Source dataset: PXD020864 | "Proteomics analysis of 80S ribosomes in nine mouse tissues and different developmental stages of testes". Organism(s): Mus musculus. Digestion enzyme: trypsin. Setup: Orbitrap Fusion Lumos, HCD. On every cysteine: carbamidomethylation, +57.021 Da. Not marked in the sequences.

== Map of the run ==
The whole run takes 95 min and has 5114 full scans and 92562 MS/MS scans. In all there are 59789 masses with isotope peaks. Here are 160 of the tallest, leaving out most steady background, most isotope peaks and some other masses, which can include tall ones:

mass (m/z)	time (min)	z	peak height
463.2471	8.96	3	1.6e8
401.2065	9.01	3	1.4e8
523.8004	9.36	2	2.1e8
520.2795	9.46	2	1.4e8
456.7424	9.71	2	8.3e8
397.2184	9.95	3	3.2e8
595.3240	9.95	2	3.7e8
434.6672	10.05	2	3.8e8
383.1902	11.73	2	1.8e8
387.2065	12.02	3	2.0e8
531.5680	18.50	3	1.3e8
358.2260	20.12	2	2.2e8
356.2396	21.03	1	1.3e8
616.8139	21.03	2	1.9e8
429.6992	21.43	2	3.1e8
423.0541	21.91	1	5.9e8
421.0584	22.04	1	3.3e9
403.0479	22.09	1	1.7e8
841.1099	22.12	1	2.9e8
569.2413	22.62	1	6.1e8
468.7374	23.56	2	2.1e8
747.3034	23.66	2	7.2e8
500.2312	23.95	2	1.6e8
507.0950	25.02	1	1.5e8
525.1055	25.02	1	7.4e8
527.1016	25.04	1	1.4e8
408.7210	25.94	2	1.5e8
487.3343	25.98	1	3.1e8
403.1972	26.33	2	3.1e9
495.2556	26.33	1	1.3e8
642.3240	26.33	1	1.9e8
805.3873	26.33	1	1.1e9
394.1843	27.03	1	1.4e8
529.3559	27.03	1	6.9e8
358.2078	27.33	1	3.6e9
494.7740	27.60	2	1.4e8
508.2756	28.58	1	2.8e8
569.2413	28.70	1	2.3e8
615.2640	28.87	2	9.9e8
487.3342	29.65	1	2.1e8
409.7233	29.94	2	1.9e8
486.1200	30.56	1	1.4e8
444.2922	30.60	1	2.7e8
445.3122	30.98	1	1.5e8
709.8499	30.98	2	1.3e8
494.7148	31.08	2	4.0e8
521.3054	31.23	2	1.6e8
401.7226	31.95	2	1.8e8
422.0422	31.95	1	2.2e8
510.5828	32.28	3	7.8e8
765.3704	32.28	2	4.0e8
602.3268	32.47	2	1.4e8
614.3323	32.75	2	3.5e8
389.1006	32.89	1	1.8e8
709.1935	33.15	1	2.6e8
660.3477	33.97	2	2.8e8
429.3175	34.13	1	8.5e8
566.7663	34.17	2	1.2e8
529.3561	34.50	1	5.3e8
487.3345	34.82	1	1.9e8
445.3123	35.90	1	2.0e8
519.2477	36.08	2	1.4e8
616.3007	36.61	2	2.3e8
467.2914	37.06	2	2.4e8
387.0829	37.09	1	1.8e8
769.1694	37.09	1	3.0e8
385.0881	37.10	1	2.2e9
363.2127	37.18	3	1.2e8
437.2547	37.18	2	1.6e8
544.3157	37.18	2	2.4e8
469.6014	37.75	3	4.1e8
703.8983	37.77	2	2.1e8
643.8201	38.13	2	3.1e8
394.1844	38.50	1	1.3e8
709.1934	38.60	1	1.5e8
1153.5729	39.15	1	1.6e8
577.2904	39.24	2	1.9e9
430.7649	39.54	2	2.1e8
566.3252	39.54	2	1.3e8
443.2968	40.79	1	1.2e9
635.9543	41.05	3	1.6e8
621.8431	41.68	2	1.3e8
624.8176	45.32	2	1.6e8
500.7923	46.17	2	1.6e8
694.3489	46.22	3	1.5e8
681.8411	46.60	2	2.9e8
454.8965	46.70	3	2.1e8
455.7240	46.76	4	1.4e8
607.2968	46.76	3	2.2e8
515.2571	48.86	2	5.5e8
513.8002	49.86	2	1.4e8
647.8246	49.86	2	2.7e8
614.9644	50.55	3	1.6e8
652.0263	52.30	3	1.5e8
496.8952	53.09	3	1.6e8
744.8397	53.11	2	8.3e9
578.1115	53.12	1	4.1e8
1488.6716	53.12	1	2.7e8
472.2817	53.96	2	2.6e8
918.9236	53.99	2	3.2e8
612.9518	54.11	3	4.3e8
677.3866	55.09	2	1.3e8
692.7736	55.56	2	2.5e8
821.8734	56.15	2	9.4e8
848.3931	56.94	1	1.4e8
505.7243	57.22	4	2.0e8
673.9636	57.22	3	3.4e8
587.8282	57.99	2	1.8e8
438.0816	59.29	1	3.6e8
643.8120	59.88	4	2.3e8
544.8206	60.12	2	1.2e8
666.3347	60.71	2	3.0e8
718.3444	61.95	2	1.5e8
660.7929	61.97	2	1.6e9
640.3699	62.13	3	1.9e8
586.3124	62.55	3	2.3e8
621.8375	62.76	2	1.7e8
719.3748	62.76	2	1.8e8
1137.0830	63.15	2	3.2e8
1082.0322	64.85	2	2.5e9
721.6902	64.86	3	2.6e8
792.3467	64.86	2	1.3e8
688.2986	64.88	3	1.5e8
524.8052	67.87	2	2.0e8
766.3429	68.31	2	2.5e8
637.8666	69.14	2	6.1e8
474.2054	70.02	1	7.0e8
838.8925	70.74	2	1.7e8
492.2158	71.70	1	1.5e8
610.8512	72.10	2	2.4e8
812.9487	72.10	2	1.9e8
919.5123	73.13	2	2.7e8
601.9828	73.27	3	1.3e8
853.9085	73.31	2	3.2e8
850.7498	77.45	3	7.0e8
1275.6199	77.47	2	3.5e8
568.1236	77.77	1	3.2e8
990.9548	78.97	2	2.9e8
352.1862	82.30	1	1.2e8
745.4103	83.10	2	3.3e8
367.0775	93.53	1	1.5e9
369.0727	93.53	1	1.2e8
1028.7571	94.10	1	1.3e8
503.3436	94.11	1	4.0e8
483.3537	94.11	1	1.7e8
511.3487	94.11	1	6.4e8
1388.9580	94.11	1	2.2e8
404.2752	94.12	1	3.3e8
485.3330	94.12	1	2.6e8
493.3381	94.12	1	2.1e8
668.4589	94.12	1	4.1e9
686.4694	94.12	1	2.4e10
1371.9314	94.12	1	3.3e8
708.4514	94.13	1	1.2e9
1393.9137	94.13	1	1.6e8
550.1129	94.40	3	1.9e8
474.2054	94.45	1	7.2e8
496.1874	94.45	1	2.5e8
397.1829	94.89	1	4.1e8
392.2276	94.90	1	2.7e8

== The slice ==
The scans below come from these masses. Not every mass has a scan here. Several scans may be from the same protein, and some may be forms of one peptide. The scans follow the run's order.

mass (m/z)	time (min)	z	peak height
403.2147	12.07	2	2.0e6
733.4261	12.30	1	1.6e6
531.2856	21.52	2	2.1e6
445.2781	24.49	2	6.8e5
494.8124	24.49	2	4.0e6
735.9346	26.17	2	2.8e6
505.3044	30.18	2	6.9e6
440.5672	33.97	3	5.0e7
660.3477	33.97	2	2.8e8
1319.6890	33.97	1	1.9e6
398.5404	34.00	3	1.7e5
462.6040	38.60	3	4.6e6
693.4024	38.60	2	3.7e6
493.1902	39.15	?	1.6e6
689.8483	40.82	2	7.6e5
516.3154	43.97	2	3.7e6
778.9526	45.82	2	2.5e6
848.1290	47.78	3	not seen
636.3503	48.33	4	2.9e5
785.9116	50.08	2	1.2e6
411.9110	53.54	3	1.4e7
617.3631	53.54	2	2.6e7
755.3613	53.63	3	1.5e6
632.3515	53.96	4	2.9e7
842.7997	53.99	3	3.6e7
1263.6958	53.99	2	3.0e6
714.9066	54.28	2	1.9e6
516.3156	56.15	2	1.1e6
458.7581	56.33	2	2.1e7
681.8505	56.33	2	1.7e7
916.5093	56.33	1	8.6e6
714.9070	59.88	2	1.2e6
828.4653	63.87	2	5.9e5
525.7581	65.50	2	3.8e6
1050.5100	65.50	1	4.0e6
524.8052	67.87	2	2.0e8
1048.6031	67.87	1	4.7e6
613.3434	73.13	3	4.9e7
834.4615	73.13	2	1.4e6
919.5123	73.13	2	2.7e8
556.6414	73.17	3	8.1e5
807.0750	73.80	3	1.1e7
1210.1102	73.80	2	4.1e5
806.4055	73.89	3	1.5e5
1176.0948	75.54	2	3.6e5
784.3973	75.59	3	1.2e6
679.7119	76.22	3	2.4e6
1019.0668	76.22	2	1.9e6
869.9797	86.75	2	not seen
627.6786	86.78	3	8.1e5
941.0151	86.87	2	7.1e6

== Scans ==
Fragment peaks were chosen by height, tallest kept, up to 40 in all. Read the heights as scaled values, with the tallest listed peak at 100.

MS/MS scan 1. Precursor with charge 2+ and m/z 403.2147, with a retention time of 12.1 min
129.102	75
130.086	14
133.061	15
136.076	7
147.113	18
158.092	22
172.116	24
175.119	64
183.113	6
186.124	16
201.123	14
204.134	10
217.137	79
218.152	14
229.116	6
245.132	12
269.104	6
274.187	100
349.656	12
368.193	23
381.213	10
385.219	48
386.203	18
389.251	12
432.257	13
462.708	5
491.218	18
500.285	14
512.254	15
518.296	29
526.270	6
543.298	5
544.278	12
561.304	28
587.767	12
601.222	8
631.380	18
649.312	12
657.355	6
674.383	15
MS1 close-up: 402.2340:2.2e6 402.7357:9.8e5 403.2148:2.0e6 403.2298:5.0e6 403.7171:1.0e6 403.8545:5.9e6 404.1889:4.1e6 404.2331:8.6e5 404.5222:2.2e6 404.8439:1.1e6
Peak identities:
y1 147.113
y2 204.134
y4 432.257
y5 561.304
y6 674.383
b2 245.132
y1-H2O 129.102
y1-NH3 130.086
y2-H2O 186.124
y5-NH3 544.278
y6-NH3 657.355
a2 217.137
Suggested sequence: MLEGK(+43.01)GK - uncertain, 60% or (+43.01)-MLEGKGK - outside chance, 25%
The site of the modification is ambiguous.
Protein: Dihydrolipoyllysine-residue acetyltransferase component of pyruvate dehydrogenase complex, mitochondrial (Dlat, Q8BMF4)

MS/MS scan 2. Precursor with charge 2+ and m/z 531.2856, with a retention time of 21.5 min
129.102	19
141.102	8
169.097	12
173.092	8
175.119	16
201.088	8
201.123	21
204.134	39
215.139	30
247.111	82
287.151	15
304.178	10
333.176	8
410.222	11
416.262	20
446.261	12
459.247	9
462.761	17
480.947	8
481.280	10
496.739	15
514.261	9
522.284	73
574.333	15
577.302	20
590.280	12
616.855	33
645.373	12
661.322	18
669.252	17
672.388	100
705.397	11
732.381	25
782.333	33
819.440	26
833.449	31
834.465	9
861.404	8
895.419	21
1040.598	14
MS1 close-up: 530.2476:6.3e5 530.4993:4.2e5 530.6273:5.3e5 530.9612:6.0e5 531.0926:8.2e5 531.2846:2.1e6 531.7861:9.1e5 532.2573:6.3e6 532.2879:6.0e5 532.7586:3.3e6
Peak identities:
y2 204.134
y3 333.176
y4 446.261
y5 577.302
y6 705.397
y7 819.440
y7^2 410.222
y1-H2O 129.102
a2 215.139
prec-H2O^2 522.284
Suggested sequence: ELNKMLEGK - secure, 99%
Protein: Dihydrolipoyllysine-residue acetyltransferase component of pyruvate dehydrogenase complex, mitochondrial (Dlat, Q8BMF4)

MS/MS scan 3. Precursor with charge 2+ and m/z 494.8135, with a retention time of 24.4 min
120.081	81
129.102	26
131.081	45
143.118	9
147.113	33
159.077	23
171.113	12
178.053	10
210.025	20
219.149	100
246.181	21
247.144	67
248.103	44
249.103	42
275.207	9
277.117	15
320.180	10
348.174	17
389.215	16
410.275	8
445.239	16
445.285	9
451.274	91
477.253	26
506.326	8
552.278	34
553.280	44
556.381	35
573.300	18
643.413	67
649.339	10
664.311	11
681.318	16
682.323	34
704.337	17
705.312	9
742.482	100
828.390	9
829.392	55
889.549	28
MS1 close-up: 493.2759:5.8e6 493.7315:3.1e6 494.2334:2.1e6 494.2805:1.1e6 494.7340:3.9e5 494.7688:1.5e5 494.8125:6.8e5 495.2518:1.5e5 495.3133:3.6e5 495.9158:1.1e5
Peak identities:
y1 147.113
y2 275.207
y5 556.381
y6 643.413
y7 742.482
y8 889.549
b2 247.144
y1-H2O 129.102
a2 219.149
int. PLAK 410.275
immonium F 120.081
Suggested sequence: VFVSPLAKK - secure, 99%
Protein: Dihydrolipoyllysine-residue acetyltransferase component of pyruvate dehydrogenase complex, mitochondrial (Dlat, Q8BMF4)
Probably mixed in: SAFEYGGQK (2+, m/z 493.73): b2 159.077, y4 389.215, y5 552.278, y6 681.318, y7 828.390

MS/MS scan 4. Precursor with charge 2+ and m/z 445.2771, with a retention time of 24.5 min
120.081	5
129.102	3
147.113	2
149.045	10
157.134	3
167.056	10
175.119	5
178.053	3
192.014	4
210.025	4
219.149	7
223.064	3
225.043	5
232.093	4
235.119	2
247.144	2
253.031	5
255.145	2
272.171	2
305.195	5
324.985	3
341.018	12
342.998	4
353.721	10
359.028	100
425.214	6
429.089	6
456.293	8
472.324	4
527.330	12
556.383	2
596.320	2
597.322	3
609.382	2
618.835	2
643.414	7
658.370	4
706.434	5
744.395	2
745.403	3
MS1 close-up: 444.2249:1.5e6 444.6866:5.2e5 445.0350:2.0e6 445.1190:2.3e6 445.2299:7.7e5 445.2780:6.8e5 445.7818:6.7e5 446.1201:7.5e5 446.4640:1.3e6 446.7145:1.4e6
Peak identities:
y1 147.113
y5 556.383
y6 643.414
b2 247.144
y1-H2O 129.102
a2 219.149
immonium F 120.081
Suggested sequence: FVSPLAKK - uncertain, 50%
Protein: Dihydrolipoyllysine-residue acetyltransferase component of pyruvate dehydrogenase complex, mitochondrial (Dlat, Q8BMF4), if the peptide is right

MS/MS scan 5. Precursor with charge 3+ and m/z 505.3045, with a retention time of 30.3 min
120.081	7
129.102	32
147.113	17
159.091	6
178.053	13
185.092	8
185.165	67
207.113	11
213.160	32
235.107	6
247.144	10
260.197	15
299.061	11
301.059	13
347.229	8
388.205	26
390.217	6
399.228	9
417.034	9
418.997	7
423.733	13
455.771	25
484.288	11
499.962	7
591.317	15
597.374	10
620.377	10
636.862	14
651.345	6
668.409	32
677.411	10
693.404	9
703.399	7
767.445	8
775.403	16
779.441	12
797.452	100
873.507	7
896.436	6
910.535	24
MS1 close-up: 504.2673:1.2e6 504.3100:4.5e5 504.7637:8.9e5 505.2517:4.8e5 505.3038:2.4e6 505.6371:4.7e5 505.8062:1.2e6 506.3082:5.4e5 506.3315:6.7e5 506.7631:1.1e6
Peak identities:
y1 147.113
y6 703.399
y8 873.507
y12^2 636.862
y13^2 693.404
y1-H2O 129.102
Suggested sequence: KLAAEKGIDLTQVK - probable, 90%
Protein: Dihydrolipoyllysine-residue acetyltransferase component of pyruvate dehydrogenase complex, mitochondrial (Dlat, Q8BMF4)
Probably mixed in: VLEALHSIK (2+, m/z 505.30): b2 213.160, y2 260.197, y3 347.229, y4 484.288, y5 597.374, y6 668.409, y7 797.452, y8 910.535

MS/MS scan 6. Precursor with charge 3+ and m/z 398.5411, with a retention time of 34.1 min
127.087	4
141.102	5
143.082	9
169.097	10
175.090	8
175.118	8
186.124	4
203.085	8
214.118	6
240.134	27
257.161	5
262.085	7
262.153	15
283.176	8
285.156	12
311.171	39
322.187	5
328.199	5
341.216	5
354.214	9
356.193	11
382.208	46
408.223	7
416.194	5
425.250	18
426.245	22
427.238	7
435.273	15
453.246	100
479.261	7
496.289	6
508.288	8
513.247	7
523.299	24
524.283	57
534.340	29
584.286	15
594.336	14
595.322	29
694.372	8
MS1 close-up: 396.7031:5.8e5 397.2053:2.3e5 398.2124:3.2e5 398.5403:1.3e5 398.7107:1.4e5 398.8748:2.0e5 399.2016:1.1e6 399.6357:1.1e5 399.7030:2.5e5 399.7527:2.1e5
Peak identities:
y1 175.118
y4 426.245
y5 523.299
y5^2 262.153
y6 594.336
b2 169.097
b3 240.134
b4 311.171
b5 382.208
b6 453.246
a2 141.102
a4 283.176
a5 354.214
a6 425.250
int. AA 143.082
int. AAA 214.118
int. AAAA 285.156
Suggested sequence: PAAAAAM(+15.99)APPGPR - secure, 99%
Protein: Dihydrolipoyllysine-residue acetyltransferase component of pyruvate dehydrogenase complex, mitochondrial (Dlat, Q8BMF4)

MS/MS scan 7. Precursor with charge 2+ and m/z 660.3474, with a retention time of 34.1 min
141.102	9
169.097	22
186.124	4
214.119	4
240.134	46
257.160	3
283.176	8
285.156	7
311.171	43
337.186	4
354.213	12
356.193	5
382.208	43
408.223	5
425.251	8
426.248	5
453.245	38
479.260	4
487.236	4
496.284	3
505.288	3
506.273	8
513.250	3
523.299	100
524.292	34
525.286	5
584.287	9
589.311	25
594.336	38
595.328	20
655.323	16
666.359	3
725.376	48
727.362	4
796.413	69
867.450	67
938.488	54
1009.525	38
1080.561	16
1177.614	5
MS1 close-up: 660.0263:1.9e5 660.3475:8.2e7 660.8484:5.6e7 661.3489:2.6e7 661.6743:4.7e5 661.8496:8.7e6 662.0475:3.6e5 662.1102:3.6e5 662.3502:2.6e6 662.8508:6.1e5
Compared with scan 6, this peptide measures about 126.08 Da heavier. The two peak together, so the shorter may have broken off the longer in the ion source. Shared peaks include scan 6's y4, y5 and y6.
Peak identities:
y4 426.248
y5 523.299
y6 594.336
y7 725.376
y8 796.413
y9 867.450
y10 938.488
y11 1009.525
y12 1080.561
y13 1177.614
y13^2 589.311
b3 240.134
b4 311.171
b5 382.208
b6 453.245
b7-H2O 506.273
a4 283.176
a5 354.213
a6 425.251
int. AP-CO 141.102
int. AP 169.097
int. AAA 214.119
int. AAAA 285.156
Suggested sequence: AAPAAAAAMAPPGPR - secure, 99%
Protein: Dihydrolipoyllysine-residue acetyltransferase component of pyruvate dehydrogenase complex, mitochondrial (Dlat, Q8BMF4)

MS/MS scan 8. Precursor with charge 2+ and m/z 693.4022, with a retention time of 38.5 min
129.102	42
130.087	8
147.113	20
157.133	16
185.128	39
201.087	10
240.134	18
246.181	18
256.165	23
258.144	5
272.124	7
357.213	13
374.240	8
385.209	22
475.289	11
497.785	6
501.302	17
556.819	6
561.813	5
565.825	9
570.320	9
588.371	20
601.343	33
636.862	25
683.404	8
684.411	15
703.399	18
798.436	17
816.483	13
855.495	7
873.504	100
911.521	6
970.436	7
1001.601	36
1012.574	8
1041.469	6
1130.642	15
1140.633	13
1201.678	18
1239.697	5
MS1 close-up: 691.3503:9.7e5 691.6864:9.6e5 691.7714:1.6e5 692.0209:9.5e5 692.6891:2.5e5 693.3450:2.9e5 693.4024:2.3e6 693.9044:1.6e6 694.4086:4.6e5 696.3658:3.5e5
Relative to scan 5, the neutral mass is about 128.10 Da lighter. Recurring here: scan 5's y1, y6, y8 and y12^2.
Peak identities:
y1 147.113
y2 246.181
y3 374.240
y4 475.289
y5 588.371
y6 703.399
y7 816.483
y8 873.504
y9 1001.601
y9^2 501.302
y10 1130.642
y10^2 565.825
y11 1201.678
y11^2 601.343
y12^2 636.862
b2 185.128
b3 256.165
b4 385.209
b6 570.320
b7 683.404
b8 798.436
b9 911.521
b10 1012.574
b11 1140.633
b12 1239.697
y1-H2O 129.102
y1-NH3 130.087
y3-NH3 357.213
y8-H2O 855.495
y10-H2O^2 556.819
b10-H2O^2 497.785
b11-H2O^2 561.813
a2 157.133
int. AE 201.087
int. EK-H2O 240.134
int. EK 258.144
int. AAE 272.124
Suggested sequence: LAAEKGIDLTQVK - secure, 99%
Protein: Dihydrolipoyllysine-residue acetyltransferase component of pyruvate dehydrogenase complex, mitochondrial (Dlat, Q8BMF4)

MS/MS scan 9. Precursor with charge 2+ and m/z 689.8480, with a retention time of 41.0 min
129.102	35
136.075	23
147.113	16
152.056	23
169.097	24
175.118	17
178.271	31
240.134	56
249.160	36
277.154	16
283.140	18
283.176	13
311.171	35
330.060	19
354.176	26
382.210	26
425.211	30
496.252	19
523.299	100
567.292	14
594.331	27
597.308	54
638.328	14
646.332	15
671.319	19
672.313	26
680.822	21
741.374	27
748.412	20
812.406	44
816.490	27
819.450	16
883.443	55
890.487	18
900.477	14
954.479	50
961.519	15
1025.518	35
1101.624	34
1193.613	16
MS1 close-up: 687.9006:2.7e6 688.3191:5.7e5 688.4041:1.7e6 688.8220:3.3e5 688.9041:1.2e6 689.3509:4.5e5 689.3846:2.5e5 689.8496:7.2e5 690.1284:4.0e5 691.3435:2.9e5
Relative to scan 6, this peptide measures about 185.08 Da heavier. The peaks in common include that scan's y1, y5 and y6. Shifted by that mass: that scan's b2 to 354.176 (b4 here), b3 to 425.211 (b5 here), b4 to 496.252 (b6 here), b5 to 567.292 (b7 here), b6 to 638.328 (b8 here).
Peak identities:
y1 175.118
y5 523.299
y6 594.331
y7 741.374
y8 812.406
y9 883.443
y10 954.479
y11 1025.518
y13 1193.613
y13^2 597.308
b3 283.140
b4 354.176
b5 425.211
b6 496.252
b7 567.292
b8 638.328
y8-CH4SO 748.412
y9-CH4SO 819.450
y10-CH4SO 890.487
y11-CH4SO 961.519
int. AP 169.097
int. APA 240.134
int. APAA 311.171
int. PAAAA 382.210
Suggested sequence: (+43.01)-AAPAAAAAM(+15.99)APPGPR - probable, 90%
Protein: Dihydrolipoyllysine-residue acetyltransferase component of pyruvate dehydrogenase complex, mitochondrial (Dlat, Q8BMF4)

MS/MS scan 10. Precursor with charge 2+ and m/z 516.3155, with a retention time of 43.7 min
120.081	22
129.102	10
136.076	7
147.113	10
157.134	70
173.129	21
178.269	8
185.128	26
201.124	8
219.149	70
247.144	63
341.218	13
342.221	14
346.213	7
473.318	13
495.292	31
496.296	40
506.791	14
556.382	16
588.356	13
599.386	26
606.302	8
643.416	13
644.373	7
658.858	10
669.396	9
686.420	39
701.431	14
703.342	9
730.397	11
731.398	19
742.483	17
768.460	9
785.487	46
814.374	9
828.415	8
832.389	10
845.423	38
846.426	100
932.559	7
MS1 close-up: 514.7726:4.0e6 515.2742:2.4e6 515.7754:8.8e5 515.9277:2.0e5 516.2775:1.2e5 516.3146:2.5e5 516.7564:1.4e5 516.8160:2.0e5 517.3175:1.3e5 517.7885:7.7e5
Against scan 3, the neutral mass is about 43.00 Da heavier. Recurring here: that scan's b2 and y1. Shifted by that mass: scan 3's y5 to 599.386, y6 to 686.420, y7 to 785.487, y8 to 932.559.
Peak identities:
y1 147.113
y5 599.386
y6 686.420
y7 785.487
y8 932.559
b2 247.144
b3 346.213
y1-H2O 129.102
y6-NH3 669.396
y7-NH3 768.460
a2 219.149
immonium F 120.081
Suggested sequence: VFVSPLAK(+43.01)K - probable, 90%
Protein: Dihydrolipoyllysine-residue acetyltransferase component of pyruvate dehydrogenase complex, mitochondrial (Dlat, Q8BMF4)

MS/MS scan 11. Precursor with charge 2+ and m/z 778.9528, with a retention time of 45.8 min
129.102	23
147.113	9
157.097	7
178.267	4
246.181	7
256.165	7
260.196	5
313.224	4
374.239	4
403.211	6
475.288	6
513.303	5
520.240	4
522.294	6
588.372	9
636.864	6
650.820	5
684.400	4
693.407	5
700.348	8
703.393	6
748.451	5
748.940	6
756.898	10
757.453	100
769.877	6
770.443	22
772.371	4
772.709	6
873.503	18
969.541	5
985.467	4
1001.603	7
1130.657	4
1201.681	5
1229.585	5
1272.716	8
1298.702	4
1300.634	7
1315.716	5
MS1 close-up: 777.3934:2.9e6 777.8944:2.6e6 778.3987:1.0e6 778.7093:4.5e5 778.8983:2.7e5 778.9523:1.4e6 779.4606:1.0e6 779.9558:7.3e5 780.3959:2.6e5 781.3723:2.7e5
Peak identities: no ion series assigned
Suggested sequence: not identified

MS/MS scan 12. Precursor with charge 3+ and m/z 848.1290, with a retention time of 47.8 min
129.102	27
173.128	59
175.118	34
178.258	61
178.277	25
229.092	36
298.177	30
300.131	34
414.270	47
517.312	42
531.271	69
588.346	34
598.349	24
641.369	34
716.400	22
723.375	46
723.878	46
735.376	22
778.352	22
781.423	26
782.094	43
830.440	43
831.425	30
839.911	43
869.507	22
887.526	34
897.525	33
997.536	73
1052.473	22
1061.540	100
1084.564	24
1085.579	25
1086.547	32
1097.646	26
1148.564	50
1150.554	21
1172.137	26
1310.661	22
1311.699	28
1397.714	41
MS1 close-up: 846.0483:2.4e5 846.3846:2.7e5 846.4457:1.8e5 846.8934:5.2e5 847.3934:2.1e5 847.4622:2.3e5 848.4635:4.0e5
Peak identities:
y1 175.118
y5 517.312
y6 588.346
y7 716.400
y10 1061.540
y10^2 531.271
y11 1148.564
y14^2 723.375
y22^3 781.423
b3 298.177
b8 887.526
b10 1097.646
b12^2 641.369
y19-NH3^2 997.536
b8-H2O 869.507
a2 173.128
y14^2 M+1 723.878
Suggested sequence: SLPPHQKVPLPSLSPTM(+15.99)QAGTIAR - probable, 90%
Protein: Dihydrolipoyllysine-residue acetyltransferase component of pyruvate dehydrogenase complex, mitochondrial (Dlat, Q8BMF4)

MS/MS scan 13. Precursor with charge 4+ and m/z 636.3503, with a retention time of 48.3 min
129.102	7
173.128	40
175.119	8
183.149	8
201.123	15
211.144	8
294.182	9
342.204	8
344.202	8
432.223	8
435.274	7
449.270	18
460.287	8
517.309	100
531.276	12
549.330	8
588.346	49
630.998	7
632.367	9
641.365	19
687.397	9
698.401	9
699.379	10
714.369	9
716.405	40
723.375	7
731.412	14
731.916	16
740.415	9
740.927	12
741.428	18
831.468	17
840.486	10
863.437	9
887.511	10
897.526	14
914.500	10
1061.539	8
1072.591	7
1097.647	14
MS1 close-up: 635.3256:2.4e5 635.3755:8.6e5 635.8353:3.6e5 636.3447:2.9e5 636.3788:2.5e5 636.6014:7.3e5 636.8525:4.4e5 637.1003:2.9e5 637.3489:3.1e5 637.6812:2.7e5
Same neutral mass as scan 12, in a different charge state. The peaks in common include scan 12's b12^2, y1, y5, y6, y7, y10, y10^2 and y14^2.
Peak identities:
y1 175.119
y4 460.287
y5 517.309
y6 588.346
y7 716.405
y8 863.437
y8^2 432.223
y10 1061.539
y10^2 531.276
y14^2 723.375
b2 201.123
b8 887.511
b10 1097.647
b10^2 549.330
b12^2 641.365
b14^2 741.428
y7-H2O 698.401
y7-NH3 699.379
y14-H2O^2 714.369
b12-H2O^2 632.367
b16-H2O^2 831.468
a2 173.128
int. LP-CO 183.149
int. LP 211.144
int. PPHQKV 687.397
Suggested sequence: SLPPHQKVPLPSLSPTM(+15.99)QAGTIAR - probable, 90%
Protein: Dihydrolipoyllysine-residue acetyltransferase component of pyruvate dehydrogenase complex, mitochondrial (Dlat, Q8BMF4)

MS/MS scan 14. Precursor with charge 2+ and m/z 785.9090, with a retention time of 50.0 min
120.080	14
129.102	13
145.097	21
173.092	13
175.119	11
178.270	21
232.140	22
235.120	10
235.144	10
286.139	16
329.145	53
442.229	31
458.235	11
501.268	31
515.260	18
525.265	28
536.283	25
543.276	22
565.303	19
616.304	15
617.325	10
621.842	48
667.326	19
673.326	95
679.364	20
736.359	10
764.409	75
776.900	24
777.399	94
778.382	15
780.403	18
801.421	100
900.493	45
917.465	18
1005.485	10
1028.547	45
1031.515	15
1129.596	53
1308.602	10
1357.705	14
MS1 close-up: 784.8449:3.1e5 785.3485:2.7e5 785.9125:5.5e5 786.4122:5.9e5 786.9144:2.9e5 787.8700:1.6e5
Peak identities:
y1 175.119
y2 232.140
y4 458.235
y5 515.260
y6 616.304
y7 673.326
y8 801.421
y9 900.493
y10 1028.547
y11 1129.596
y11^2 565.303
y12^2 621.842
y13 1357.705
b3 329.145
b4 442.229
b5 543.276
b5-H2O 525.265
prec-H2O^2 776.900
prec-NH3^2 777.399
Suggested sequence: (+43.01)-GIDLTQVKGTGPEGR - probable, 90%
Protein: Dihydrolipoyllysine-residue acetyltransferase component of pyruvate dehydrogenase complex, mitochondrial (Dlat, Q8BMF4)

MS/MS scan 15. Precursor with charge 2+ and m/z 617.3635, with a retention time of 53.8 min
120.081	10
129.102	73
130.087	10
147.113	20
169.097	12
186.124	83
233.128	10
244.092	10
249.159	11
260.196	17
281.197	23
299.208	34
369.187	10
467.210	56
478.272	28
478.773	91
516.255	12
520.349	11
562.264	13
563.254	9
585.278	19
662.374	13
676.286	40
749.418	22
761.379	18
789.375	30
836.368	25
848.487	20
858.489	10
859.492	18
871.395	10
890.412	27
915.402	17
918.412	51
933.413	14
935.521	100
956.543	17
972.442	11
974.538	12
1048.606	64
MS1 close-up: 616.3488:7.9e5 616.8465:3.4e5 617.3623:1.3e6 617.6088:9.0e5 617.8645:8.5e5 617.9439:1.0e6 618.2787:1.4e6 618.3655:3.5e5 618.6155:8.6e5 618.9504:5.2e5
Peak identities:
y1 147.113
y2 260.196
y4 520.349
y6 749.418
y7 848.487
y8 935.521
y9 1048.606
b2 186.124
b3 299.208
b9 974.538
y1-H2O 129.102
y1-NH3 130.087
b2-NH3 169.097
b3-H2O 281.197
immonium F 120.081
Suggested sequence: GKISVNDFIIK - secure, 99%
Protein: Dihydrolipoyllysine-residue acetyltransferase component of pyruvate dehydrogenase complex, mitochondrial (Dlat, Q8BMF4)

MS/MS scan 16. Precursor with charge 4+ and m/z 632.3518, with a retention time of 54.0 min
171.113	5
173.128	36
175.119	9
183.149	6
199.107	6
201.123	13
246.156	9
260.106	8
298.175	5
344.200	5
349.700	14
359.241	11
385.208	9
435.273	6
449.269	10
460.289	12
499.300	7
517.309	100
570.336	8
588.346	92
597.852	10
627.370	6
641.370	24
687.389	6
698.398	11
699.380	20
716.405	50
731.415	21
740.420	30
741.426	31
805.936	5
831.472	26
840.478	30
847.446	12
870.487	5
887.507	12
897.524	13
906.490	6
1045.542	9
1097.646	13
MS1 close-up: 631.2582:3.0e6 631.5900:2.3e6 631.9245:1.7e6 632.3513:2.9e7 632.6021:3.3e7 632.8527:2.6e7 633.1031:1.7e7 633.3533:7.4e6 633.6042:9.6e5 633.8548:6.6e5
Against scan 12, the neutral mass is about 15.99 Da lighter. Shared peaks include that scan's b3, b8, b10, b12^2, y1, y5, y6 and y7. Shifted by that mass: scan 12's y10 to 1045.542.
Peak identities:
y1 175.119
y2 246.156
y3 359.241
y4 460.289
y5 517.309
y6 588.346
y7 716.405
y8 847.446
y10 1045.542
b2 201.123
b3 298.175
b8 887.507
b10 1097.646
b11^2 597.852
b12^2 641.370
b14^2 741.426
b16^2 840.478
y5-H2O 499.300
y6-H2O 570.336
y7-H2O 698.398
y7-NH3 699.380
y7-H2O^2 349.700
b8-NH3 870.487
b16-H2O^2 831.472
a2 173.128
int. PT-CO 171.113
int. PT 199.107
int. MQ 260.106
int. PSLS 385.208
int. PPHQKV 687.389
Suggested sequence: SLPPHQKVPLPSLSPTMQAGTIAR - secure, 99%
Protein: Dihydrolipoyllysine-residue acetyltransferase component of pyruvate dehydrogenase complex, mitochondrial (Dlat, Q8BMF4)

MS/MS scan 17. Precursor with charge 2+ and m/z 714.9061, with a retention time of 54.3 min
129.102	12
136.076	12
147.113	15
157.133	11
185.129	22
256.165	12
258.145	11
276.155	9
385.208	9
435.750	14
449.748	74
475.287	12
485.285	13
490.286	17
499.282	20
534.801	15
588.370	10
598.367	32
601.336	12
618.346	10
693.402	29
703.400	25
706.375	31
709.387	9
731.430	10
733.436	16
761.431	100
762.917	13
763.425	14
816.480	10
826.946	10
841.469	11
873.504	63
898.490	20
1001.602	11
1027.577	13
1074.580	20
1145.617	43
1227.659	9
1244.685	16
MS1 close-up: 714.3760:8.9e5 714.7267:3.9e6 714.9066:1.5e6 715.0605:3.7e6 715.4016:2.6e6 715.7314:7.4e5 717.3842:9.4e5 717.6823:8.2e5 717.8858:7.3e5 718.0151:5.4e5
Against scan 8, the neutral mass is about 43.01 Da heavier. Recurring here: scan 8's b3, b4, y1, y4, y5, y6, y7 and y8. Moved by the same mass: that scan's y11 to 1244.685.
Peak identities:
y1 147.113
y4 475.287
y5 588.370
y6 703.400
y7 816.480
y8 873.504
y11 1244.685
b2 185.129
b3 256.165
b4 385.208
y1-H2O 129.102
y9-NH3 1027.577
y11-NH3 1227.659
b7-NH3 709.387
a2 157.133
Suggested sequence: LAAEK(+43.01)GIDLTQVK - probable, 90%
Protein: Dihydrolipoyllysine-residue acetyltransferase component of pyruvate dehydrogenase complex, mitochondrial (Dlat, Q8BMF4)

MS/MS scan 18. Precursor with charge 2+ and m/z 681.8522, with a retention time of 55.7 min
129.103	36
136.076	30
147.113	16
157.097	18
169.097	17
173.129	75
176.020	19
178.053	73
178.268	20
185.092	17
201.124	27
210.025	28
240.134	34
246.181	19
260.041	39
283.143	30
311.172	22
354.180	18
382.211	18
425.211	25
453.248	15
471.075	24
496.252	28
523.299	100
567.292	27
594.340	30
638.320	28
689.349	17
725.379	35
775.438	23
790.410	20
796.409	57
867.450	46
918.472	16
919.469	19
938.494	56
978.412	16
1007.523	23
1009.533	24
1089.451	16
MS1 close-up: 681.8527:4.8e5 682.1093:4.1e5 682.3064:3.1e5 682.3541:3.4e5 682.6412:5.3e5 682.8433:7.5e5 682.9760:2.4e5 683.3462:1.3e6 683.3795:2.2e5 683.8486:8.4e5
Against scan 9, this peptide measures about 15.99 Da lighter. The peaks in common include that scan's b3, b4, b5, b6, b7, b8, y5 and y6. Shifted by that mass: that scan's y7 to 725.379, y8 to 796.409, y9 to 867.450, y10 to 938.494, y11 to 1009.533.
Peak identities:
y5 523.299
y6 594.340
y7 725.379
y8 796.409
y9 867.450
y10 938.494
y11 1009.533
b3 283.143
b4 354.180
b5 425.211
b6 496.252
b7 567.292
b8 638.320
int. AP 169.097
int. APA 240.134
int. APAA 311.172
int. PAAAA 382.211
int. PAAAAA 453.248
Suggested sequence: (+43.01)-AAPAAAAAMAPPGPR - probable, 85%
Protein: Dihydrolipoyllysine-residue acetyltransferase component of pyruvate dehydrogenase complex, mitochondrial (Dlat, Q8BMF4)

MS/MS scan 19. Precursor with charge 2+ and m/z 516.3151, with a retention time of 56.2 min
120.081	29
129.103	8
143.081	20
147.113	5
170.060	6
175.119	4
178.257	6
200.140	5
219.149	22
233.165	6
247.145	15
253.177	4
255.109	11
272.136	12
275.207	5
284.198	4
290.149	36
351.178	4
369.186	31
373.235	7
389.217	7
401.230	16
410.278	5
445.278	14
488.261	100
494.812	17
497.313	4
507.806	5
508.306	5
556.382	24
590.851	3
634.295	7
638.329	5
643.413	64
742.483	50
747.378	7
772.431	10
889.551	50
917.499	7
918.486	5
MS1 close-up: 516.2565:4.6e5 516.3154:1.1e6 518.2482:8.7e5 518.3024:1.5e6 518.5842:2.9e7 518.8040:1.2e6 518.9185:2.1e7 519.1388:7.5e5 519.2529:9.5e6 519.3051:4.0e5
Compared with scan 3, the neutral mass is about 43.00 Da heavier. The peaks in common include scan 3's y1, y2, y5, y6, y7 and y8. Shifted by that mass: that scan's b2 to 290.149.
Peak identities:
y1 147.113
y2 275.207
y5 556.382
y6 643.413
y7 742.483
y8 889.551
y8^2 445.278
b1 143.081
b2 290.149
b3 389.217
y1-H2O 129.103
b2-H2O 272.136
prec-NH3^2 507.806
int. AK 200.140
int. FV-CO 219.149
int. FV 247.145
int. PLAK 410.278
immonium F 120.081
prec-NH3^2 M+1 508.306
Suggested sequence: (+43.01)-VFVSPLAKK - favoured, 80%
Protein: Dihydrolipoyllysine-residue acetyltransferase component of pyruvate dehydrogenase complex, mitochondrial (Dlat, Q8BMF4), if the peptide is right

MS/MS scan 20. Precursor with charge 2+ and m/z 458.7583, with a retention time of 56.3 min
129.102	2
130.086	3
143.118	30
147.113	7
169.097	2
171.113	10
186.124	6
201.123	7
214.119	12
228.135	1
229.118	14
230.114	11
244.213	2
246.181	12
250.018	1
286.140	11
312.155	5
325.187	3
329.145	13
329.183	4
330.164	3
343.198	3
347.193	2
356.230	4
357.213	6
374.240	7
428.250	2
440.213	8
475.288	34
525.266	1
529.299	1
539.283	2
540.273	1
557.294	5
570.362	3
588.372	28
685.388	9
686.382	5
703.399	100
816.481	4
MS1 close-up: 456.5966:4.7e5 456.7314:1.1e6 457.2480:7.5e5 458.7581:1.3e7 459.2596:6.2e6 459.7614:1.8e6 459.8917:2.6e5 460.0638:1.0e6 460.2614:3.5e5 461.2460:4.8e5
Against scan 17, the neutral mass is about 512.30 Da lighter. Recurring here: that scan's y1, y4, y5, y6 and y7.
Peak identities:
y1 147.113
y2 246.181
y3 374.240
y4 475.288
y5 588.372
y6 703.399
y7 816.481
b2 214.119
b3 329.145
y1-H2O 129.102
y1-NH3 130.086
y3-H2O 356.230
y3-NH3 357.213
y5-H2O 570.362
y6-H2O 685.388
y6-H2O^2 343.198
b5-H2O 525.266
a2 186.124
int. ID-CO 201.123
int. QV 228.135
int. ID 229.118
int. TQ 230.114
int. DLT-H2O 312.155
int. TQV 329.183
int. DLT 330.164
Suggested sequence: (+43.01)-GIDLTQVK - probable, 85%
Protein: Dihydrolipoyllysine-residue acetyltransferase component of pyruvate dehydrogenase complex, mitochondrial (Dlat, Q8BMF4)

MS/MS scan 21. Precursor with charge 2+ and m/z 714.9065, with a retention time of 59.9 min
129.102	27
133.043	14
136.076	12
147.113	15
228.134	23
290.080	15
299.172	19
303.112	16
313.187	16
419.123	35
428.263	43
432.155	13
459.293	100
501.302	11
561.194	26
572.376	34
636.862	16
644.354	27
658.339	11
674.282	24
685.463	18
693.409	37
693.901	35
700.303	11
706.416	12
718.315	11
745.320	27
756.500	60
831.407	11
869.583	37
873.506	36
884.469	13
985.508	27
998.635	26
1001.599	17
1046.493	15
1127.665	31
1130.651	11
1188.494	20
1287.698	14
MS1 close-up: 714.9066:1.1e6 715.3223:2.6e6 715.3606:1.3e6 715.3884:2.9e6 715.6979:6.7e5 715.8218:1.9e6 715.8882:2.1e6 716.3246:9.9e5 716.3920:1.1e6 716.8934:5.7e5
Compared with scan 8, this peptide measures about 43.01 Da heavier. The peaks in common include scan 8's y1, y8, y9, y9^2, y10 and y12^2. Moved by the same mass: that scan's b2 to 228.134, b3 to 299.172.
Peak identities:
y1 147.113
y8 873.506
y9 1001.599
y9^2 501.302
y10 1130.651
y12^2 636.862
b2 228.134
b3 299.172
a1 129.102
Suggested sequence: (+43.01)-LAAEKGIDLTQVK - probable, 85%
Protein: Dihydrolipoyllysine-residue acetyltransferase component of pyruvate dehydrogenase complex, mitochondrial (Dlat, Q8BMF4)

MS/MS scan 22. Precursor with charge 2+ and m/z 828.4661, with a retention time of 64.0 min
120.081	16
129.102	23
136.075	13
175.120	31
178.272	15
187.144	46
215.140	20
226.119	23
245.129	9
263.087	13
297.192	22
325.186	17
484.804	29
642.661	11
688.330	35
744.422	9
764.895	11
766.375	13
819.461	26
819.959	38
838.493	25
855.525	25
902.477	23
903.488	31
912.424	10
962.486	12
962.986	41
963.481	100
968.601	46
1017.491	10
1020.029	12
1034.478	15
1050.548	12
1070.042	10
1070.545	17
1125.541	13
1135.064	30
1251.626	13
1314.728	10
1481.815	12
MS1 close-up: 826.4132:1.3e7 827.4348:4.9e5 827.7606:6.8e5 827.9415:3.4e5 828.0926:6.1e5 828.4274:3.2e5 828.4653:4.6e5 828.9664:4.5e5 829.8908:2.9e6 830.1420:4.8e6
Peak identities:
y1 175.120
y7 855.525
y8 968.601
y8^2 484.804
y13^2 744.422
b3 226.119
b4 325.186
b7 688.330
b14 1481.815
y7-NH3 838.493
y11-NH3 1314.728
a4 297.192
prec-H2O^2 819.461
prec-NH3^2 819.959
immonium F 120.081
Suggested sequence: PAGVFTDIPISNIRR - probable, 90%
Protein: Dihydrolipoyllysine-residue acetyltransferase component of pyruvate dehydrogenase complex, mitochondrial (Dlat, Q8BMF4)

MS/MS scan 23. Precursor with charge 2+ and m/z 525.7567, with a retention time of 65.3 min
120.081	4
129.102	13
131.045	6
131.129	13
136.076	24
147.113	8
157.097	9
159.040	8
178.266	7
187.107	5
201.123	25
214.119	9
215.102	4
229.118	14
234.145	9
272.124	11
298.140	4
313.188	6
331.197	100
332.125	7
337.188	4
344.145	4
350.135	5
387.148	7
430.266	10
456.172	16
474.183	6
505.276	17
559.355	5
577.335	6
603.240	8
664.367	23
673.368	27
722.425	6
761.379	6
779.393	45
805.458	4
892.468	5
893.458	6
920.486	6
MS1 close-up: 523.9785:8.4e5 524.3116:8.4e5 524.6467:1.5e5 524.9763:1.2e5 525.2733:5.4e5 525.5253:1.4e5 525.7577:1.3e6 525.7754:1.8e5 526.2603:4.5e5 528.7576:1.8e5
Peak identities:
y1 147.113
y2 234.145
y3 331.197
y4 430.266
y5 577.335
y6 664.367
y7 779.393
b1 159.040
b2 272.124
b3 387.148
b4 474.183
y1-H2O 129.102
y3-H2O 313.188
y7-H2O 761.379
b4-H2O 456.172
b5-H2O 603.240
a1 131.045
int. ID-CO 201.123
int. ID 229.118
int. DSF-H2O 332.125
int. DSF 350.135
immonium F 120.081
Suggested sequence: (+43.01)-DIDSFVPSK - probable, 90%
Protein: Dihydrolipoyllysine-residue acetyltransferase component of pyruvate dehydrogenase complex, mitochondrial (Dlat, Q8BMF4)

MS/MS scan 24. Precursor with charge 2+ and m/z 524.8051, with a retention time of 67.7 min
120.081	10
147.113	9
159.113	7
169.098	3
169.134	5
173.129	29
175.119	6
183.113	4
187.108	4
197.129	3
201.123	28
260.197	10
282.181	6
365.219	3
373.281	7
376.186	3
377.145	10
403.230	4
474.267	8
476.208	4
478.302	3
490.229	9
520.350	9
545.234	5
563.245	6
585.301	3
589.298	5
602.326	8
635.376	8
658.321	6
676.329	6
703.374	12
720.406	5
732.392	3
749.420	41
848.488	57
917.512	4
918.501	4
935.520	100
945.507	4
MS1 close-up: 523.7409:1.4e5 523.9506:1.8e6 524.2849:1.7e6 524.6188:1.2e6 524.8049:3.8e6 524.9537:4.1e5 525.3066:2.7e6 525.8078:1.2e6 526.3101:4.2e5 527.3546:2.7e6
Compared with scan 15, this peptide measures about 185.12 Da lighter. Shared peaks include scan 15's y1, y2, y4, y6, y7 and y8.
Peak identities:
y1 147.113
y2 260.197
y3 373.281
y4 520.350
y5 635.376
y6 749.420
y7 848.488
y8 935.520
b2 201.123
b6 676.329
y6-NH3 732.392
y8-H2O 917.512
y8-NH3 918.501
b2-H2O 183.113
b3-H2O 282.181
b6-H2O 658.321
a2 173.129
int. SV-CO 159.113
int. SV-H2O 169.098
int. SV 187.108
int. DFI 376.186
int. NDF 377.145
int. NDFI 490.229
immonium F 120.081
Suggested sequence: ISVNDFIIK - secure, 99%
Protein: Dihydrolipoyllysine-residue acetyltransferase component of pyruvate dehydrogenase complex, mitochondrial (Dlat, Q8BMF4)

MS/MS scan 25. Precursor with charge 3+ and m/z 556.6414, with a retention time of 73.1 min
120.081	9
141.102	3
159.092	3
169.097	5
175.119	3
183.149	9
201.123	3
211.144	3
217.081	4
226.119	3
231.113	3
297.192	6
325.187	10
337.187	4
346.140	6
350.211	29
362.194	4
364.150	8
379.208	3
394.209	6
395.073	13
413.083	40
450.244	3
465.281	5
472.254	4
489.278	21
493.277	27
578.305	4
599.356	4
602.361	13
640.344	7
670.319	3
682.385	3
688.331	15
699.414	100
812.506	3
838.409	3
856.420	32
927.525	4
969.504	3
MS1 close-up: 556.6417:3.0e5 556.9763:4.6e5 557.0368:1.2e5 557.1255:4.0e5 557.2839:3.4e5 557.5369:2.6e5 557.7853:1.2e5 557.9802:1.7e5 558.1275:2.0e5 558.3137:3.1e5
Peak identities:
y1 175.119
y4 489.278
y5 602.361
y6 699.414
y6^2 350.211
y7 812.506
y8 927.525
b2 169.097
b4 337.187
b5 394.209
b6 493.277
b7 640.344
b9 856.420
b10 969.504
y4-NH3 472.254
y6-NH3 682.385
b9-H2O 838.409
a2 141.102
a6 465.281
int. IP-CO 183.149
int. IS 201.123
int. IP 211.144
int. TD 217.081
int. PAG 226.119
int. PAGV 325.187
int. FTD-H2O 346.140
int. FTD 364.150
immonium F 120.081
Suggested sequence: PAPAGVFTDIPISNIR - secure, 99%
Protein: Dihydrolipoyllysine-residue acetyltransferase component of pyruvate dehydrogenase complex, mitochondrial (Dlat, Q8BMF4)

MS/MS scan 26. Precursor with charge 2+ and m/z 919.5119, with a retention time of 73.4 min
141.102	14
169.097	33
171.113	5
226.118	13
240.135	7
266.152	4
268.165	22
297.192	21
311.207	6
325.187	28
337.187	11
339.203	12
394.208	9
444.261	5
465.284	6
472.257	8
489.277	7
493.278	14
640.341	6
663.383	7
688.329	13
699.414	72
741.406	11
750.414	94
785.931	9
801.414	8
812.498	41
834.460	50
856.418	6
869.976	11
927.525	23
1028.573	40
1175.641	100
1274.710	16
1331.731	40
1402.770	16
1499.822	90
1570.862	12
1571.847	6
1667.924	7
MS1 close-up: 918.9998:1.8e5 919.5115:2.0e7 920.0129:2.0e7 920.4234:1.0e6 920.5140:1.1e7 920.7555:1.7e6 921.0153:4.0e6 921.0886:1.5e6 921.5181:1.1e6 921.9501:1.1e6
Compared with scan 25, the neutral mass is about 170.11 Da heavier. The peaks in common include that scan's y4, y6, y7 and y8. Shifted by that mass: that scan's b2 to 339.203 (b4 here), b6 to 663.383 (b8 here).
Peak identities:
y4 489.277
y6 699.414
y7 812.498
y8 927.525
y9 1028.573
y10 1175.641
y11 1274.710
y12 1331.731
y13 1402.770
y14 1499.822
y14^2 750.414
y15 1570.862
y15^2 785.931
y16 1667.924
y16^2 834.460
y17^2 869.976
b2 171.113
b3 268.165
b4 339.203
b8 663.383
y14-H2O^2 741.406
a4 311.207
int. AP-CO 141.102
int. AP 169.097
int. PAG 226.118
int. APA 240.135
int. PAP 266.152
int. PAGV 325.187
int. APAP 337.187
int. PAPAG 394.208
int. PAGVF 472.257
int. PAPAGV 493.278
Suggested sequence: VAPAPAGVFTDIPISNIR - secure, 99%
Protein: Dihydrolipoyllysine-residue acetyltransferase component of pyruvate dehydrogenase complex, mitochondrial (Dlat, Q8BMF4)

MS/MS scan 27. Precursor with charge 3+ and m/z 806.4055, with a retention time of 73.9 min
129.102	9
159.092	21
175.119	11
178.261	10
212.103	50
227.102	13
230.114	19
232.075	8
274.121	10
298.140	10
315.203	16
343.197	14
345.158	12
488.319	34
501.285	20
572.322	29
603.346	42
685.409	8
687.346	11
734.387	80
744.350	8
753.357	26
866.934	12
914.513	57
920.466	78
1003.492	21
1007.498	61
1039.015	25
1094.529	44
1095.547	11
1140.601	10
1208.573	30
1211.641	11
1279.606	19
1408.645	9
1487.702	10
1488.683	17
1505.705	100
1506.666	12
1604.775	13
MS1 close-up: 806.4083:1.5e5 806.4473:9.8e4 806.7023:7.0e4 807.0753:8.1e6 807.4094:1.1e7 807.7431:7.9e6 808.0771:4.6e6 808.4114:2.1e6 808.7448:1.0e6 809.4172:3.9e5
Peak identities:
y1 175.119
y4 488.319
y5 603.346
y6 734.387
b3 230.114
b4 343.197
b7 687.346
b9 914.513
b11 1140.601
b12 1211.641
b3-H2O 212.103
a4 315.203
int. PE 227.102
int. AC 232.075
int. CL 274.121
int. PEA 298.140
int. LAC 345.158
int. CLKV 501.285
immonium W 159.092
Suggested sequence: ASALACLKVPEANSS(-18.01)W(+15.99)MDTVIR - outside chance, 20% or ASALACLKVP(+15.99)EANSS(-18.01)WMDTVIR - outside chance, 5% or ASALACLKVPEANSS(-18.01)WM(+15.99)DTVIR - outside chance, 5% or ASALACLKVPEANS(-18.01)SWM(+15.99)DTVIR - outside chance, 5%
The site of the modification is ambiguous.
Protein: Dihydrolipoyllysine-residue acetyltransferase component of pyruvate dehydrogenase complex, mitochondrial (Dlat, Q8BMF4), if the peptide is right

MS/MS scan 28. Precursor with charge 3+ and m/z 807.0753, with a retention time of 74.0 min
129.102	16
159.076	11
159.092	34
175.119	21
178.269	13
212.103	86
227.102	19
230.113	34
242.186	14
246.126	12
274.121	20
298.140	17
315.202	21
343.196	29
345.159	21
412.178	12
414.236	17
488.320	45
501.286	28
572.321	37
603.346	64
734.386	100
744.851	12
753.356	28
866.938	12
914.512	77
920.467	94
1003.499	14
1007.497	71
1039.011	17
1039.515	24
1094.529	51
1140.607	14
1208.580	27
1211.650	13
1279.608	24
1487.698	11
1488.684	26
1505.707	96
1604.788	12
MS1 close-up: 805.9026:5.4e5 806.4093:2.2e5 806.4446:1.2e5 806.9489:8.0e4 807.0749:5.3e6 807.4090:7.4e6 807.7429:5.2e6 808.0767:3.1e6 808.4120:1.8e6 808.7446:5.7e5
Peak identities:
y1 175.119
y4 488.320
y5 603.346
y6 734.386
y7 920.467
y8 1007.497
y9 1094.529
y10 1208.580
y11 1279.608
y13 1505.707
y13^2 753.356
y15^2 866.938
y17^2 1003.499
y18^2 1039.011
b2 159.076
b3 230.113
b4 343.196
b5 414.236
b9 914.512
b11 1140.607
b12 1211.650
y13-H2O 1487.698
y13-NH3 1488.684
b3-H2O 212.103
a4 315.202
int. PE 227.102
int. LK 242.186
int. CL-CO 246.126
int. CL 274.121
int. PEA 298.140
int. LAC 345.159
int. CLKV 501.286
immonium W 159.092
y18^2 M+1 1039.515
Suggested sequence: ASALACLKVPEANSSWMDTVIR - secure, 99%
Protein: Dihydrolipoyllysine-residue acetyltransferase component of pyruvate dehydrogenase complex, mitochondrial (Dlat, Q8BMF4)

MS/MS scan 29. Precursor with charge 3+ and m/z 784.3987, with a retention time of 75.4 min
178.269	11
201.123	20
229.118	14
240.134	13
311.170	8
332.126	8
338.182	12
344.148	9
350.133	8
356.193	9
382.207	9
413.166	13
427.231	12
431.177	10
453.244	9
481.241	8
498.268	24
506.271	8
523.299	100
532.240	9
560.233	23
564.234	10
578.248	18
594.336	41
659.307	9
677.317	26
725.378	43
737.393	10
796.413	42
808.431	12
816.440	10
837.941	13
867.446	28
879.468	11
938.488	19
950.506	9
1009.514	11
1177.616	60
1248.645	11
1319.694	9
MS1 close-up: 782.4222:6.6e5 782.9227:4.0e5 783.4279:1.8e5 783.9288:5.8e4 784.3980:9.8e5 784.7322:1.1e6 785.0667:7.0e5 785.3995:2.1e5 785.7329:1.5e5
Relative to scan 18, the neutral mass is about 988.48 Da heavier. Recurring here: that scan's y5, y6, y7, y8, y9, y10 and y11.
Peak identities:
y5 523.299
y6 594.336
y7 725.378
y8 796.413
y9 867.446
y10 938.488
y11 1009.514
y13 1177.616
y14 1248.645
y15 1319.694
y18^2 837.941
b2 229.118
b3 344.148
b4 431.177
b5 578.248
b6 677.317
y5-NH3 506.271
y16-NH3^2 737.393
b4-H2O 413.166
b5-H2O 560.233
b6-H2O 659.307
a2 201.123
int. AAP 240.134
int. AAPA 311.170
int. DSF-H2O 332.126
int. PSK(+43.01)-H2O 338.182
int. DSF 350.133
int. PSK(+43.01) 356.193
int. PAAAA 382.207
int. PSK(+43.01)A 427.231
int. PAAAAA 453.244
int. PSK(+43.01)AA 498.268
Suggested sequence: DIDSFVPSK(+43.01)AAPAAAAAMAPPGPR - probable, 90%
Protein: Dihydrolipoyllysine-residue acetyltransferase component of pyruvate dehydrogenase complex, mitochondrial (Dlat, Q8BMF4)

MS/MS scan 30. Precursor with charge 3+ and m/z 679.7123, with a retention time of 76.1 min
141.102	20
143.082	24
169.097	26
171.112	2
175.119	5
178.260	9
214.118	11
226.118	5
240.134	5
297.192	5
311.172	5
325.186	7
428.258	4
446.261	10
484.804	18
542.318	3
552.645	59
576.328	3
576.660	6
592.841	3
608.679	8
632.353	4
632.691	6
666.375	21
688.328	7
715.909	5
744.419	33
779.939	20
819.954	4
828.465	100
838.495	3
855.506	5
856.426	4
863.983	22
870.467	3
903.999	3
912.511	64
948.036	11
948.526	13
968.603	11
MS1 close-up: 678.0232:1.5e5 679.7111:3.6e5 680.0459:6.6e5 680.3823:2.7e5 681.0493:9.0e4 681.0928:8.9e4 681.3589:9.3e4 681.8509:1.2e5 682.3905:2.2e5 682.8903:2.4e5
Compared with scan 22, the neutral mass is about 381.20 Da heavier. Recurring here: that scan's y1, y8, y8^2 and y13^2.
Peak identities:
y1 175.119
y7^2 428.258
y8 968.603
y8^2 484.804
y9^2 542.318
y10^2 592.841
y11^2 666.375
y12^2 715.909
y13^2 744.419
y14^2 779.939
y15^2 828.465
y16^2 863.983
y16^3 576.328
y17^2 912.511
y17^3 608.679
y18^2 948.036
y18^3 632.353
b1 143.082
b2 214.118
b3 311.172
y7-NH3 838.495
y15-NH3^2 819.954
y17-NH3^2 903.999
int. AP-CO 141.102
int. AP 169.097
int. PAG 226.118
int. APA 240.134
int. PAGV 325.186
y18^3 M+1 632.691
Suggested sequence: (+43.01)-VAPAPAGVFTDIPISNIRR - probable, 85%
Protein: Dihydrolipoyllysine-residue acetyltransferase component of pyruvate dehydrogenase complex, mitochondrial (Dlat, Q8BMF4)

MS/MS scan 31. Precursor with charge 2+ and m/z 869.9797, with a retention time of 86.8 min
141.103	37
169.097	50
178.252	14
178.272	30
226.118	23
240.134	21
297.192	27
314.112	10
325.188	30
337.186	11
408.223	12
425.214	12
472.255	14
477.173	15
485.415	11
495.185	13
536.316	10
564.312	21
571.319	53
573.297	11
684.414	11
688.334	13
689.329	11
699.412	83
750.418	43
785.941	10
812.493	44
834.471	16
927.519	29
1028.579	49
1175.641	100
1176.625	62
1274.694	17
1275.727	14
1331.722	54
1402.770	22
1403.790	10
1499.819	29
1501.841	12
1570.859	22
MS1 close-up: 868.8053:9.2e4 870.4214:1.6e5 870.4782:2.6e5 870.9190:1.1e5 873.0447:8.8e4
Compared with scan 25, this peptide measures about 71.04 Da heavier. Shared peaks include scan 25's y6, y7 and y8. Shifted by that mass: scan 25's b2 to 240.134 (b3 here), b4 to 408.223 (b5 here), b6 to 564.312 (b7 here).
Peak identities:
y6 699.412
y7 812.493
y8 927.519
y9 1028.579
y10 1175.641
y11 1274.694
y12 1331.722
y13 1402.770
y14 1499.819
y14^2 750.418
y15 1570.859
y15^2 785.941
y16^2 834.471
b2 169.097
b3 240.134
b4 337.186
b5 408.223
b7 564.312
y4-NH3 472.255
a2 141.103
a7 536.316
int. PAG 226.118
int. PAGV 325.188
Suggested sequence: APAPAGVFTDIPISNIR - secure, 99%
Protein: Dihydrolipoyllysine-residue acetyltransferase component of pyruvate dehydrogenase complex, mitochondrial (Dlat, Q8BMF4)

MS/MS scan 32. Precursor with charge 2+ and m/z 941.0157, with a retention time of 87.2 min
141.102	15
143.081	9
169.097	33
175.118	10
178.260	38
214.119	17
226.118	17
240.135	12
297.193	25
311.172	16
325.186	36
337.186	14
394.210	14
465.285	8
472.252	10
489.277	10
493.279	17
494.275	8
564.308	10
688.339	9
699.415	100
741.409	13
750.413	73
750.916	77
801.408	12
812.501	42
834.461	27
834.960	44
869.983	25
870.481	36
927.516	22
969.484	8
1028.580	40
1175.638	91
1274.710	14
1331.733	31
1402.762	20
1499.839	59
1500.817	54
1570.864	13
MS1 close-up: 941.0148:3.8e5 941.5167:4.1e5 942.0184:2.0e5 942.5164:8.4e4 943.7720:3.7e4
Relative to scan 26, the neutral mass is about 43.01 Da heavier. The peaks in common include scan 26's y11, y12, y13, y14, y14^2, y15, y16^2 and y17^2. Moved by the same mass: scan 26's b2 to 214.119, b3 to 311.172.
Peak identities:
y1 175.118
y4 489.277
y6 699.415
y7 812.501
y8 927.516
y9 1028.580
y10 1175.638
y11 1274.710
y12 1331.733
y13 1402.762
y14 1499.839
y14^2 750.413
y15 1570.864
y16^2 834.461
y17^2 869.983
b1 143.081
b2 214.119
b3 311.172
y4-NH3 472.252
y14-H2O^2 741.409
int. AP-CO 141.102
int. AP 169.097
int. PAG 226.118
int. APA 240.135
int. PAGV 325.186
int. APAP 337.186
int. PAPAG 394.210
int. PAPAGV 493.279
y14^2 M+1 750.916
y16^2 M+1 834.960
y17^2 M+1 870.481
Suggested sequence: (+43.01)-VAPAPAGVFTDIPISNIR - probable, 85%
Protein: Dihydrolipoyllysine-residue acetyltransferase component of pyruvate dehydrogenase complex, mitochondrial (Dlat, Q8BMF4)

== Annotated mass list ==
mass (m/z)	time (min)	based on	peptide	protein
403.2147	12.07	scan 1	MLEGK(+43.01)GK (site uncertain)	Dlat
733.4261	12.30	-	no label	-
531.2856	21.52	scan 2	ELNKMLEGK	Dlat
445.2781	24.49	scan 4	FVSPLAKK (only a guess)	Dlat, if the peptide is right
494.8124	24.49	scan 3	VFVSPLAKK	Dlat
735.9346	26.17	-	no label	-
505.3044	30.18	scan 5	KLAAEKGIDLTQVK	Dlat
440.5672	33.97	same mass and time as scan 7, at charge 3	AAPAAAAAMAPPGPR	Dlat
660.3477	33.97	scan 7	AAPAAAAAMAPPGPR	Dlat
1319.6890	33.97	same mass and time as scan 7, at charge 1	AAPAAAAAMAPPGPR	Dlat
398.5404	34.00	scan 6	PAAAAAM(+15.99)APPGPR	Dlat
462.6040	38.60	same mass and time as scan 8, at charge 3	LAAEKGIDLTQVK	Dlat
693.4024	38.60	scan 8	LAAEKGIDLTQVK	Dlat
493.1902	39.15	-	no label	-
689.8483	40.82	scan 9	(+43.01)-AAPAAAAAM(+15.99)APPGPR	Dlat
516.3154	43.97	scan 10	VFVSPLAK(+43.01)K	Dlat
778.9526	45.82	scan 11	no label	-
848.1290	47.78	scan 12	SLPPHQKVPLPSLSPTM(+15.99)QAGTIAR	Dlat
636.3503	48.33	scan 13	SLPPHQKVPLPSLSPTM(+15.99)QAGTIAR	Dlat
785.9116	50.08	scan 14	(+43.01)-GIDLTQVKGTGPEGR	Dlat
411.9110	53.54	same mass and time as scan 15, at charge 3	GKISVNDFIIK	Dlat
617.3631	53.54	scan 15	GKISVNDFIIK	Dlat
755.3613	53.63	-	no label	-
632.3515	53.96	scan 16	SLPPHQKVPLPSLSPTMQAGTIAR	Dlat
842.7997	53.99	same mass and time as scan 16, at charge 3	SLPPHQKVPLPSLSPTMQAGTIAR	Dlat
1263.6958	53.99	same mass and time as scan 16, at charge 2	SLPPHQKVPLPSLSPTMQAGTIAR	Dlat
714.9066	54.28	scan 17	LAAEK(+43.01)GIDLTQVK	Dlat
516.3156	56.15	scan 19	(+43.01)-VFVSPLAKK (uncertain)	Dlat, if the peptide is right
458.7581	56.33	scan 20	(+43.01)-GIDLTQVK	Dlat
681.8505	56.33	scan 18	(+43.01)-AAPAAAAAMAPPGPR	Dlat
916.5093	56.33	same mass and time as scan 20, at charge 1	(+43.01)-GIDLTQVK	Dlat
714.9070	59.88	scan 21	(+43.01)-LAAEKGIDLTQVK	Dlat
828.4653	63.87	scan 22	PAGVFTDIPISNIRR	Dlat
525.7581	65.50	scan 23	(+43.01)-DIDSFVPSK	Dlat
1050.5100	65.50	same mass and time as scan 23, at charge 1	(+43.01)-DIDSFVPSK	Dlat
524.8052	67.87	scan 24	ISVNDFIIK	Dlat
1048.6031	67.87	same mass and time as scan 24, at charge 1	ISVNDFIIK	Dlat
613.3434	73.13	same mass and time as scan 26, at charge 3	VAPAPAGVFTDIPISNIR	Dlat
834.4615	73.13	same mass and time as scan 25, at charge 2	PAPAGVFTDIPISNIR	Dlat
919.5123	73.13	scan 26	VAPAPAGVFTDIPISNIR	Dlat
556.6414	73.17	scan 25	PAPAGVFTDIPISNIR	Dlat
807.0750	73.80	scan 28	ASALACLKVPEANSSWMDTVIR	Dlat
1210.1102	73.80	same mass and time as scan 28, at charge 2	ASALACLKVPEANSSWMDTVIR	Dlat
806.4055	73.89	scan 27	ASALACLKVPEANSS(-18.01)W(+15.99)MDTVIR (only a guess)	Dlat, if the peptide is right
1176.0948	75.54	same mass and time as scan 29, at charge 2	DIDSFVPSK(+43.01)AAPAAAAAMAPPGPR	Dlat
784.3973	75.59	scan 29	DIDSFVPSK(+43.01)AAPAAAAAMAPPGPR	Dlat
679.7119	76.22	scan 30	(+43.01)-VAPAPAGVFTDIPISNIRR	Dlat
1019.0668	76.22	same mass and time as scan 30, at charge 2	(+43.01)-VAPAPAGVFTDIPISNIRR	Dlat
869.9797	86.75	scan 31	APAPAGVFTDIPISNIR	Dlat
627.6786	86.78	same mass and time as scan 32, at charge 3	(+43.01)-VAPAPAGVFTDIPISNIR	Dlat
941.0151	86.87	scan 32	(+43.01)-VAPAPAGVFTDIPISNIR	Dlat

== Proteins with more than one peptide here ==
- Scans 1, 2, 3, 5, 6, 7, 8, 9, 10, 12, 13, 14, 15, 16, 17, 18, 20, 21, 22, 23, 24, 25, 26, 28, 29, 30, 31 and 32: 20 peptides of Dihydrolipoyllysine-residue acetyltransferase component of pyruvate dehydrogenase complex, mitochondrial (Dlat, Q8BMF4). These scans cover residues 86-109, 350-378, 383-425 and 458-499 of its 642 residues. Scans 4, 19 and 27 may belong here too.